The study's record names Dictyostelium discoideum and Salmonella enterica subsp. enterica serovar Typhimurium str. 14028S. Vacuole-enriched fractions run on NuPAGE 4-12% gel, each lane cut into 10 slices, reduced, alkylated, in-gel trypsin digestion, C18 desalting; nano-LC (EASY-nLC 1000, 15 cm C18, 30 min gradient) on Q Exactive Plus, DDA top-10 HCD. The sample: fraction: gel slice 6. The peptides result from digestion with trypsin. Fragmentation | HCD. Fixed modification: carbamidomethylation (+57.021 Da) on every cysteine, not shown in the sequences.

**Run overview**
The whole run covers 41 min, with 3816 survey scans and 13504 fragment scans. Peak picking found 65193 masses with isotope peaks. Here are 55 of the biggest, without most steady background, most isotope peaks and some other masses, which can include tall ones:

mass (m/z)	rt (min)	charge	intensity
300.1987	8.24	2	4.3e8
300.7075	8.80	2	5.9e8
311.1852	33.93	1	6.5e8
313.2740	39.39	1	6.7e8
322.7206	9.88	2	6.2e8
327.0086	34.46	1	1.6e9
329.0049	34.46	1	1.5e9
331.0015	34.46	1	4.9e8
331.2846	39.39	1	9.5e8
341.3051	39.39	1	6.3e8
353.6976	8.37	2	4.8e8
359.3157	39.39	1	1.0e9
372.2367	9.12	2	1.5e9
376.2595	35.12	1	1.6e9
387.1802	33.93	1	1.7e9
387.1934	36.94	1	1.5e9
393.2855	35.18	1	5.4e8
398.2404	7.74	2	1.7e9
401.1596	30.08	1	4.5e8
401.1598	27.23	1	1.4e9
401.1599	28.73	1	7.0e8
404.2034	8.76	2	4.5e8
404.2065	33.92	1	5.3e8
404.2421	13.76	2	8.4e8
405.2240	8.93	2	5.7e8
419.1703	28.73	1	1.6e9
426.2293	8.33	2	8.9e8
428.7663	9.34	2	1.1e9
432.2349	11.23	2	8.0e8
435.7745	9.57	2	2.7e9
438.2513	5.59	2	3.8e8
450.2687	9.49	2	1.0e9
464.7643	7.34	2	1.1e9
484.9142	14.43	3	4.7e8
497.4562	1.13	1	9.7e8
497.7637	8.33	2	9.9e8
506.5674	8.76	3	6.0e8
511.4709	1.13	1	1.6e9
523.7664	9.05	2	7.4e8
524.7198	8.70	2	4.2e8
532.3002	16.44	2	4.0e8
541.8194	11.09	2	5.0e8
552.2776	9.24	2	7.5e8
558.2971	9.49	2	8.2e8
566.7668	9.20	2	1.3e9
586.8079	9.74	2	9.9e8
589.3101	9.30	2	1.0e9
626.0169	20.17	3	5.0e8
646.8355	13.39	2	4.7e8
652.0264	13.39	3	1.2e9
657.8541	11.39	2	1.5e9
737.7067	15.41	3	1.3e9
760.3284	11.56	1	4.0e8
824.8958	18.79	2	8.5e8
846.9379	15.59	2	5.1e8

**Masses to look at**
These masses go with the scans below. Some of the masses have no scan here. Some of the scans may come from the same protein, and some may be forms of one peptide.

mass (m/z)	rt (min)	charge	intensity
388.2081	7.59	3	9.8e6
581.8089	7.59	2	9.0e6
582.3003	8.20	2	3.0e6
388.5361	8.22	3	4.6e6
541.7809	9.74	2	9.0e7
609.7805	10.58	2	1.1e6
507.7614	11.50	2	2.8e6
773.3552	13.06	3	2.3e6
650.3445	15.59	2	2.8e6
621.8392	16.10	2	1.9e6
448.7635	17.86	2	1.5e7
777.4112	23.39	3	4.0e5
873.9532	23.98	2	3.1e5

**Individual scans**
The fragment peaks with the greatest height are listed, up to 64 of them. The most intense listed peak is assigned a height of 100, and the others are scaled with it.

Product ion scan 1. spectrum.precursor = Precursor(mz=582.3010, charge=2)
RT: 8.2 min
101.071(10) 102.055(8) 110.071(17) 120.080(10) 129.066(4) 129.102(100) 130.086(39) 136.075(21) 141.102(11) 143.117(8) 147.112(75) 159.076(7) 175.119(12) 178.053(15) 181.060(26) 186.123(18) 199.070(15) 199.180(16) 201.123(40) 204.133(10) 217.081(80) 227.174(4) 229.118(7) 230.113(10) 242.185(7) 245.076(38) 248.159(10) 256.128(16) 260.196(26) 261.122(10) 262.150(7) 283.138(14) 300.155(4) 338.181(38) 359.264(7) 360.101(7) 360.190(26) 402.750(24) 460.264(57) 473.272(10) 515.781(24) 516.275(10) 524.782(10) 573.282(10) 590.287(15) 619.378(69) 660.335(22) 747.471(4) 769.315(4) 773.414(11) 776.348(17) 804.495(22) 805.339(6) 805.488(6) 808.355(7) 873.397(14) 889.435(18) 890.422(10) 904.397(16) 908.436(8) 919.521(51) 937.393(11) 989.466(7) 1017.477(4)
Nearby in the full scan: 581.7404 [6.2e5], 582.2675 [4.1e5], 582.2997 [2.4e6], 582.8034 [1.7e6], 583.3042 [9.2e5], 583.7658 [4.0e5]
Matches:
1. DEN[Deamidated]GKPYVLK | 99%
From: Aspartate aminotransferase, cytoplasmic (aatB, Q54SF7)
Fragment ions: 102.055 [E immonium], 129.102 [y1-H2O], 130.086 [y1-NH3], 136.075 [Y immonium], 147.112 [y1], 186.123 [int. GK], 217.081 [a2], 242.185 [y2-H2O], 245.076 [b2], 260.196 [y2], 261.122 [int. PY], 359.264 [y3], 360.101 [b3], 360.190 [int. PYV], 402.750 [y7++], 460.264 [y8++], 473.272 [int. PYVL], 515.781 [y9-H2O++], 516.275 [y9-NH3++], 524.782 [y9++], 619.378 [y5], 747.471 [y6], 804.495 [y7], 805.339 [b7], 904.397 [b8], 919.521 [y8], 1017.477 [b9]

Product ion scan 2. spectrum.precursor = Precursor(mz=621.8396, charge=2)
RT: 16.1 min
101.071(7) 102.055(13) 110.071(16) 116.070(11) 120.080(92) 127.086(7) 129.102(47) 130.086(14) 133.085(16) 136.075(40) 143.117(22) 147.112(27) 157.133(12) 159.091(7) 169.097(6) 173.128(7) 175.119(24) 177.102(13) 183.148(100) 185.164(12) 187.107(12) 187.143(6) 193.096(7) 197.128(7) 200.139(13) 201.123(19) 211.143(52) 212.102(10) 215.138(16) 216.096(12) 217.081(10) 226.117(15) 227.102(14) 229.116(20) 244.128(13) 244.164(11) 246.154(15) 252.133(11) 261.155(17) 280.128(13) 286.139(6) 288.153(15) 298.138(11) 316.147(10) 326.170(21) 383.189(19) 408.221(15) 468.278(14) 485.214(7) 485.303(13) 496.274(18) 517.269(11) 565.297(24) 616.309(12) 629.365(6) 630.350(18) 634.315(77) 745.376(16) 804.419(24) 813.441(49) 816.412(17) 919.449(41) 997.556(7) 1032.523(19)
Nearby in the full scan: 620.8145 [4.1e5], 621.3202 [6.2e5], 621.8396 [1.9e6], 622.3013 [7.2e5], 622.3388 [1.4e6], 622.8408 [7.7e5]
Matches:
1. LPIDGIPEFNK | 99%
From: Aspartate aminotransferase, cytoplasmic (aatB, Q54SF7)
Fragment ions: 102.055 [E immonium], 120.080 [F immonium], 129.102 [y1-H2O], 130.086 [y1-NH3], 147.112 [y1], 183.148 [a2], 201.123 [int. ID-CO], 211.143 [b2], 227.102 [int. PE], 229.116 [int. ID], 244.128 [y2-NH3], 261.155 [y2], 286.139 [int. IDG], 326.170 [int. PID], 383.189 [int. PIDG], 408.221 [y3], 468.278 [a5], 496.274 [b5], 565.297 [y10++], 616.309 [y5-H2O], 634.315 [y5], 804.419 [y7], 919.449 [y8], 1032.523 [y9]

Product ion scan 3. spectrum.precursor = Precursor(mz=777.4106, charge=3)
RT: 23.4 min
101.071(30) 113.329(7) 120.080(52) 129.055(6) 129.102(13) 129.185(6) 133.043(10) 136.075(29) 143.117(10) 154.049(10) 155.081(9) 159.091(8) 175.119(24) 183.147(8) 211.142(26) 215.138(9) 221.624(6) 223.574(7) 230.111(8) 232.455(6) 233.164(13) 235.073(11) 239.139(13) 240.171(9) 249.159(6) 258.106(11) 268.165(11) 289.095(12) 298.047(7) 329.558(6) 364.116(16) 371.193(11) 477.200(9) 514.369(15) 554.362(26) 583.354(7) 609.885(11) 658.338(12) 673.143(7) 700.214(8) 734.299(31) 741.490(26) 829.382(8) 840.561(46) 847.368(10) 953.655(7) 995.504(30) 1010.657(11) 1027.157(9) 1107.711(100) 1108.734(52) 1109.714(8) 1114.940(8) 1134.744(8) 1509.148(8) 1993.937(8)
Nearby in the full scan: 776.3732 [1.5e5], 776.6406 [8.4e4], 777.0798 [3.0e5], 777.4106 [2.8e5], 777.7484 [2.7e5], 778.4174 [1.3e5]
Matches:
1. SM[Oxidation]ELQELSCQPGIVNLLLLR selected as M+1 | 80%
2. SM[Oxidation]ELQELSCQ[Deamidated]PGIVNLLLLR | 20%
Deamidation and a 13C precursor both add about 1 Da.
From: Tim44-like domain-containing protein (DDB_G0267644, Q55GJ5)
Fragment ions, taking the likeliest candidate: 101.071 [Q immonium], 133.043 [C(cam) immonium], 175.119 [y1], 235.073 [b2], 268.165 [int. PGI], 364.116 [b3], 371.193 [int. ELQ], 477.200 [b4], 514.369 [y4], 554.362 [y10++], 609.885 [y11-NH3++], 734.299 [b6], 741.490 [y6], 829.382 [b7-H2O], 840.561 [y7], 847.368 [b7], 953.655 [y8], 1010.657 [y9], 1107.711 [y10]

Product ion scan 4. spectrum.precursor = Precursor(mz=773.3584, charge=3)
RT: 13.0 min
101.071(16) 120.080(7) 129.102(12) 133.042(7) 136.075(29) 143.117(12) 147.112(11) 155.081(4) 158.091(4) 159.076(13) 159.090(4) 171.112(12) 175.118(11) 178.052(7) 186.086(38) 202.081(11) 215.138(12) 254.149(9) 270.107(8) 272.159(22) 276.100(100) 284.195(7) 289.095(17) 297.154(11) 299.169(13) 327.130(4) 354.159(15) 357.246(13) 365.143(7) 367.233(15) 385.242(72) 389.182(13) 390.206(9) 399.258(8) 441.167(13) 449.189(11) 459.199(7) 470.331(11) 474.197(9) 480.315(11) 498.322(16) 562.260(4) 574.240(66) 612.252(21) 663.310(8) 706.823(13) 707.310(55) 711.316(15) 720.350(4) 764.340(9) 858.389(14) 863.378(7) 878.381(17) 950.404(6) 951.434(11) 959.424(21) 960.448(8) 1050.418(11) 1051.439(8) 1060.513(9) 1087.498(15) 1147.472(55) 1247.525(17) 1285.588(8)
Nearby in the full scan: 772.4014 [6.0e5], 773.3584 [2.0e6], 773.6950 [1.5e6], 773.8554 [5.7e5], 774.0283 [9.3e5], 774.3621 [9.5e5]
Matches:
1. GITLLASSGDQGAPGDGNPSCTSR | 90%
From: Peptidase S53 domain-containing protein (DDB_G0290333, Q54G77)
Fragment ions: 101.071 [Q immonium], 133.042 [C(cam) immonium], 143.117 [a2], 158.091 [y1-NH3], 171.112 [b2], 175.118 [y1], 254.149 [b3-H2O], 270.107 [int. PGD], 272.159 [b3], 327.130 [int. PGDG], 354.159 [y6++], 357.246 [a4], 367.233 [b4-H2O], 385.242 [b4], 399.258 [int. TLLA], 470.331 [a5], 480.315 [b5-H2O], 498.322 [b5], 574.240 [y11++], 707.310 [y6], 878.381 [y8], 1050.418 [y10], 1147.472 [y11]

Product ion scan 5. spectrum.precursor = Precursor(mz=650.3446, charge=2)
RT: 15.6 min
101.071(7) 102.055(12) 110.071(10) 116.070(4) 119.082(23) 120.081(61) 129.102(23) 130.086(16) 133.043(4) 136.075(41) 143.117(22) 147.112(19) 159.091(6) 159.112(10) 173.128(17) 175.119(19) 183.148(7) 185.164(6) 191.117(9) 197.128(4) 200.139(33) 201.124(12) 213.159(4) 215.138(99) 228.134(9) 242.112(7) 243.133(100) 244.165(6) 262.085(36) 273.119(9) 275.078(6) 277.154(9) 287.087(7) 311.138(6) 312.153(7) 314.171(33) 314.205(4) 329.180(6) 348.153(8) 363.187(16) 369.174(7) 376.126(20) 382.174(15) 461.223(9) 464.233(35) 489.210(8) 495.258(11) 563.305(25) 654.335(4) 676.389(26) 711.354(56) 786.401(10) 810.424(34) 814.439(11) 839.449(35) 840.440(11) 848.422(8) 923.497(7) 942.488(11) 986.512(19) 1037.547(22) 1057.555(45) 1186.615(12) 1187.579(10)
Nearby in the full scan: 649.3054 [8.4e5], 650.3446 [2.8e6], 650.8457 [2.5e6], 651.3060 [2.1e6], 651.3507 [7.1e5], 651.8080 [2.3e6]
Matches:
1. IEAFYLVTSEK | 99%
From: Tim44-like domain-containing protein (DDB_G0267644, Q55GJ5)
Fragment ions: 102.055 [E immonium], 120.081 [F immonium], 129.102 [y1-H2O], 130.086 [y1-NH3], 136.075 [Y immonium], 147.112 [y1], 173.128 [int. VT-CO], 185.164 [int. LV-CO], 201.124 [int. VT], 213.159 [int. LV], 215.138 [a2], 243.133 [b2], 277.154 [int. YL], 311.138 [int. FY], 314.171 [b3], 314.205 [int. LVT], 348.153 [int. EAF], 363.187 [y3], 382.174 [int. AFY], 464.233 [y4], 495.258 [int. AFYL], 563.305 [y5], 676.389 [y6], 839.449 [y7], 986.512 [y8], 1057.555 [y9]

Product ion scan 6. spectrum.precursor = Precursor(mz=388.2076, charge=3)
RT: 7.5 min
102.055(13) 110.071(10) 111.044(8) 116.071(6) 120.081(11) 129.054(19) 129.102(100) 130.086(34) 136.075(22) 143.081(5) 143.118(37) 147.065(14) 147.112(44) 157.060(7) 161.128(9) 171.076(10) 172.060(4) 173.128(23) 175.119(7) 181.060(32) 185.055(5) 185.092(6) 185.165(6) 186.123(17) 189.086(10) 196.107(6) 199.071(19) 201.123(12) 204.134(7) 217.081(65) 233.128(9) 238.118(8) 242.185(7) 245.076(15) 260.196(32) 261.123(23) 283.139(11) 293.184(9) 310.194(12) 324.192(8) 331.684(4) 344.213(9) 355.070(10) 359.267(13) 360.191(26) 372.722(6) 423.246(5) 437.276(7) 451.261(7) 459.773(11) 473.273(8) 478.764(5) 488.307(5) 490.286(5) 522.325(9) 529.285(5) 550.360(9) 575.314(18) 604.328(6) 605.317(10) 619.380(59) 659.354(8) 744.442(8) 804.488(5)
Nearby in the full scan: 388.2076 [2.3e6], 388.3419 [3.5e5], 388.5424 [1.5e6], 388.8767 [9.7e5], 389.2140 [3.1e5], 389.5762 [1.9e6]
Against scan 1, this peptide measures about 0.99 Da lighter. Shared peaks include scan 1's b2, y1, y2, y3, y5 and y7. Shifted by that mass, divided by the ion's charge: that scan's y8++ to 459.773.
Matches:
1. DENGKPYVLK | 99%
From: Aspartate aminotransferase, cytoplasmic (aatB, Q54SF7)
Fragment ions: 102.055 [E immonium], 129.102 [y1-H2O], 130.086 [y1-NH3], 136.075 [Y immonium], 147.112 [y1], 217.081 [a2], 242.185 [y2-H2O], 245.076 [b2], 260.196 [y2], 310.194 [y5++], 359.267 [y3], 360.191 [int. PYV], 451.261 [y8-NH3++], 459.773 [y8++], 473.273 [int. PYVL], 522.325 [y4], 619.380 [y5], 804.488 [y7]

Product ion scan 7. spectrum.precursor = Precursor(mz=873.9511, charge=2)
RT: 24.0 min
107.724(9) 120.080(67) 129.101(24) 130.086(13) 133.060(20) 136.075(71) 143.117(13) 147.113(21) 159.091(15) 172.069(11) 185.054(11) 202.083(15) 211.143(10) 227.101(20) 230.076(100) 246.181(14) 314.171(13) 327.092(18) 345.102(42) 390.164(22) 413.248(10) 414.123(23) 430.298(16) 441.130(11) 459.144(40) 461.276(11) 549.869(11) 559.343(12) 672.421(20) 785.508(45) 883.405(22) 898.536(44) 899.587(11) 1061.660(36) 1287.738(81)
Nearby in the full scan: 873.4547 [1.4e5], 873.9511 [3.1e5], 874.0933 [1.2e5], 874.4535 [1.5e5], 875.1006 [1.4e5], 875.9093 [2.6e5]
Matches:
1. NDDNPEYILLEALVK selected as M+1 | 99%
From: Tim44-like domain-containing protein (DDB_G0267644, Q55GJ5)
Fragment ions: 129.101 [y1-H2O], 130.086 [y1-NH3], 136.075 [Y immonium], 147.113 [y1], 202.083 [a2], 227.101 [int. PE], 230.076 [b2], 246.181 [y2], 314.171 [int. LEA], 327.092 [b3-H2O], 345.102 [b3], 390.164 [int. PEY], 430.298 [y4], 441.130 [b4-H2O], 459.144 [b4], 559.343 [y5], 672.421 [y6], 785.508 [y7], 1061.660 [y9], 1287.738 [y11]

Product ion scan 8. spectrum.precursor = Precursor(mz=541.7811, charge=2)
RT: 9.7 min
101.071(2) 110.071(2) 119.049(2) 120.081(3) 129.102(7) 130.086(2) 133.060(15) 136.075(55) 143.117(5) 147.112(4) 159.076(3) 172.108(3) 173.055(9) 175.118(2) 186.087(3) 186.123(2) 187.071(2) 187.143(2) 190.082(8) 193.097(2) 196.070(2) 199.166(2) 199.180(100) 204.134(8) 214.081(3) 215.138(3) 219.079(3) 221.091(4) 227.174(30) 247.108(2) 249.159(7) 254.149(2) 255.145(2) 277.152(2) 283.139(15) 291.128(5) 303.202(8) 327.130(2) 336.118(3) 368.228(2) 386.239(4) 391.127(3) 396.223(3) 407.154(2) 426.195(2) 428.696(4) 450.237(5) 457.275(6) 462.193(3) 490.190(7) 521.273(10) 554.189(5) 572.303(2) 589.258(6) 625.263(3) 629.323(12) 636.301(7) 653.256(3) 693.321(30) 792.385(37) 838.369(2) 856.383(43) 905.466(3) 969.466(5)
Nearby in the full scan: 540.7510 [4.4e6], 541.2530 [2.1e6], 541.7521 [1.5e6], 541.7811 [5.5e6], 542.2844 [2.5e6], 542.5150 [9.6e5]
Matches:
1. LLYGDAM[Oxidation]VGK | 99%
From: Aspartate aminotransferase, cytoplasmic (aatB, Q54SF7)
Fragment ions: 129.102 [y1-H2O], 130.086 [y1-NH3], 136.075 [Y immonium], 147.112 [y1], 159.076 [int. DA-CO], 173.055 [int. GD], 186.123 [y2-H2O], 187.071 [int. DA], 193.097 [int. YG-CO], 199.180 [a2], 204.134 [y2], 219.079 [int. AM[Oxidation]], 221.091 [int. YG], 227.174 [b2], 247.108 [int. M[Oxidation]V], 249.159 [int. LY-CO], 277.152 [int. LY], 303.202 [y3], 336.118 [int. YGD], 386.239 [y4-CH4SO], 391.127 [int. GDAM[Oxidation]], 407.154 [int. YGDA], 428.696 [y8++], 450.237 [y4], 457.275 [y5-CH4SO], 521.273 [y5], 572.303 [y6-CH4SO], 629.323 [y7-CH4SO], 636.301 [y6], 693.321 [y7], 792.385 [y8-CH4SO], 838.369 [y8-H2O], 856.383 [y8], 905.466 [y9-CH4SO], 969.466 [y9]

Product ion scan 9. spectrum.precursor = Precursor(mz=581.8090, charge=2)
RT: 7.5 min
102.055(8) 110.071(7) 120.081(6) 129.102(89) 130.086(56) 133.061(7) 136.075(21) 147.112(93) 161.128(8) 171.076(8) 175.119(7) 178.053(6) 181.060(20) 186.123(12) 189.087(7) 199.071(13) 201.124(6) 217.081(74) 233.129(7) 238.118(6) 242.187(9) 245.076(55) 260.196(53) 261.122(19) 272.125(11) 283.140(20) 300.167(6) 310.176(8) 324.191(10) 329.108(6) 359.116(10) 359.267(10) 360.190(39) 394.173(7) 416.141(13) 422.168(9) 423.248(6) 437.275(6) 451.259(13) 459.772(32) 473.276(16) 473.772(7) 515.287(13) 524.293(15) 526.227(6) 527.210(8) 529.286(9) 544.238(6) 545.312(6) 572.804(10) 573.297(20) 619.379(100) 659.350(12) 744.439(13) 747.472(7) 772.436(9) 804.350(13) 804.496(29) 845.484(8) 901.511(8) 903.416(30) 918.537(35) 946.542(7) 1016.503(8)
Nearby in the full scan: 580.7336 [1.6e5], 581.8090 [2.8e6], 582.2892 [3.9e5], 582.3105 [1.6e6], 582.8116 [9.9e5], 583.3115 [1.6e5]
Same neutral mass as scan 6, at another charge and at about the same time. Shared peaks include scan 6's b2, y1, y2, y3, y5, y7 and y8++.
Matches:
1. DENGKPYVLK | 99%
From: Aspartate aminotransferase, cytoplasmic (aatB, Q54SF7)
Fragment ions: 102.055 [E immonium], 129.102 [y1-H2O], 130.086 [y1-NH3], 136.075 [Y immonium], 147.112 [y1], 186.123 [int. GK], 217.081 [a2], 233.129 [int. PY-CO], 242.187 [y2-H2O], 245.076 [b2], 260.196 [y2], 261.122 [int. PY], 300.167 [int. NGK], 359.116 [b3], 359.267 [y3], 360.190 [int. PYV], 416.141 [b4], 451.259 [y8-NH3++], 459.772 [y8++], 473.276 [int. PYVL], 515.287 [y9-H2O++], 524.293 [y9++], 526.227 [b5-H2O], 527.210 [b5-NH3], 544.238 [b5], 572.804 [p-H2O++], 573.297 [p-NH3++], 619.379 [y5], 747.472 [y6], 804.350 [b7], 804.496 [y7], 901.511 [y8-NH3], 903.416 [b8], 918.537 [y8], 1016.503 [b9]

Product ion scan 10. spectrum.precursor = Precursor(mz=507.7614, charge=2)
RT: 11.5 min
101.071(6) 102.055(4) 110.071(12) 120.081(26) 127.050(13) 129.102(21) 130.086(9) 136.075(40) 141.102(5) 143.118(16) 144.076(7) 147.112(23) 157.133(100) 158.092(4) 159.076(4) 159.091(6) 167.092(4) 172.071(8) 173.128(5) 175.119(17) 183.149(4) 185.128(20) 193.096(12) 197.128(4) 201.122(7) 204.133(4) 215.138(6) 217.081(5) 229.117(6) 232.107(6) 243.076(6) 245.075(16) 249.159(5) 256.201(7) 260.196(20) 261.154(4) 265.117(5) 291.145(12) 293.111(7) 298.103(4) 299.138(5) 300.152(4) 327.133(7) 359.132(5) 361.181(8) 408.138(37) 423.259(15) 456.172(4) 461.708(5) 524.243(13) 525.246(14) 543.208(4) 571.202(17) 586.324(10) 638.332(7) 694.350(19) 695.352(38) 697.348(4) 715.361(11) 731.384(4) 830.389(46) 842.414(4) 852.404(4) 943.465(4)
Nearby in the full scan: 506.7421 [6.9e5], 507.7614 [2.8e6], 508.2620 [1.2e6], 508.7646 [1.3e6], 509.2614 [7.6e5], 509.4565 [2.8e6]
Matches:
1. ALDEYYIK | 99%
From: propionyl-CoA carboxylase (pccA, Q553S7)
Fragment ions: 102.055 [E immonium], 129.102 [y1-H2O], 130.086 [y1-NH3], 136.075 [Y immonium], 147.112 [y1], 157.133 [a2], 185.128 [b2], 260.196 [y2], 300.152 [b3], 408.138 [int. DEY], 423.259 [y3], 456.172 [int. EYY], 571.202 [int. DEYY], 586.324 [y4], 697.348 [y5-H2O], 715.361 [y5], 830.389 [y6], 943.465 [y7]

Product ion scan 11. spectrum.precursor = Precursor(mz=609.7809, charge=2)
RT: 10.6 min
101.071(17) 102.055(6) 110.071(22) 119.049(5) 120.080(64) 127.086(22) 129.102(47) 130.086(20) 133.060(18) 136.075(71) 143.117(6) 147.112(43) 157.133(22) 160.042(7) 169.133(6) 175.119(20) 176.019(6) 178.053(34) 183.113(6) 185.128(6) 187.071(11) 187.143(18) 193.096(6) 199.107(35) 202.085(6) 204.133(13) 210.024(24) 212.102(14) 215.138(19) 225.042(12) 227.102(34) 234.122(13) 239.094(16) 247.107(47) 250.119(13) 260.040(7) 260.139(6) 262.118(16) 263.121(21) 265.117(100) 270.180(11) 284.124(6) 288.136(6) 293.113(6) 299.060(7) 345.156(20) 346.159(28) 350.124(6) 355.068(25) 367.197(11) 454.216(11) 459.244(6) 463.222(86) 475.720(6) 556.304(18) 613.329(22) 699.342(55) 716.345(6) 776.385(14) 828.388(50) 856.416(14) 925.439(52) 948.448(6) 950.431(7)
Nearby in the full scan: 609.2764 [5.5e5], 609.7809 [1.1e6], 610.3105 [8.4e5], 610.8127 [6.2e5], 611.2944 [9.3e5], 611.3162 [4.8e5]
Matches:
1. EYPEGFQGYK selected as M+1 | 98%
From: propionyl-CoA carboxylase (pccA, Q553S7)
Fragment ions: 101.071 [Q immonium], 102.055 [a1], 120.080 [F immonium], 129.102 [y1-H2O], 130.086 [y1-NH3], 136.075 [Y immonium], 147.112 [y1], 187.071 [int. EG], 199.107 [int. PE-CO], 227.102 [int. PE], 265.117 [a2], 284.124 [int. PEG], 293.113 [b2], 367.197 [y3], 454.216 [y8-H2O++], 463.222 [y8++], 699.342 [y6], 828.388 [y7], 925.439 [y8]

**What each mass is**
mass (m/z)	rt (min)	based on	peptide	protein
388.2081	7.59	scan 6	DENGKPYVLK	aatB
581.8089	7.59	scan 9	DENGKPYVLK	aatB
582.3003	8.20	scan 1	DEN[Deamidated]GKPYVLK	aatB
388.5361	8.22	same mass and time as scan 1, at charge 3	DEN[Deamidated]GKPYVLK	aatB
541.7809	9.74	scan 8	LLYGDAM[Oxidation]VGK	aatB
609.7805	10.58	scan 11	EYPEGFQGYK selected as M+1	pccA
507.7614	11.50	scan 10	ALDEYYIK	pccA
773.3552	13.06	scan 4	GITLLASSGDQGAPGDGNPSCTSR	Peptidase S53 domain-containing protein (Q54G77)
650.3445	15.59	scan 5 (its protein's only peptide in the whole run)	IEAFYLVTSEK	Tim44-like domain-containing protein (Q55GJ5) (rests on one peptide)
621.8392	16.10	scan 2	LPIDGIPEFNK	aatB
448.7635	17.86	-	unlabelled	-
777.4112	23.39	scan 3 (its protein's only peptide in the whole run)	SM[Oxidation]ELQELSCQPGIVNLLLLR selected as M+1 (uncertain)	Tim44-like domain-containing protein (Q55GJ5) (rests on one peptide)
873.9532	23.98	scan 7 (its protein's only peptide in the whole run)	NDDNPEYILLEALVK selected as M+1	Tim44-like domain-containing protein (Q55GJ5) (rests on one peptide)

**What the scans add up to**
- Scans 1, 2, 6, 8 and 9: 3 peptides of Aspartate aminotransferase, cytoplasmic (aatB, Q54SF7). These scans cover residues 77-86, 103-113 and 118-127 of its 438 residues.
- Scans 3, 5 and 7: 3 peptides of Tim44-like domain-containing protein (DDB_G0267644, Q55GJ5). These scans cover residues 124-138, 248-267 and 314-324 of its 363 residues.
- Scans 10 and 11: 2 peptides of propionyl-CoA carboxylase (pccA, Q553S7). These scans cover residues 435-442 and 473-482 of its 714 residues.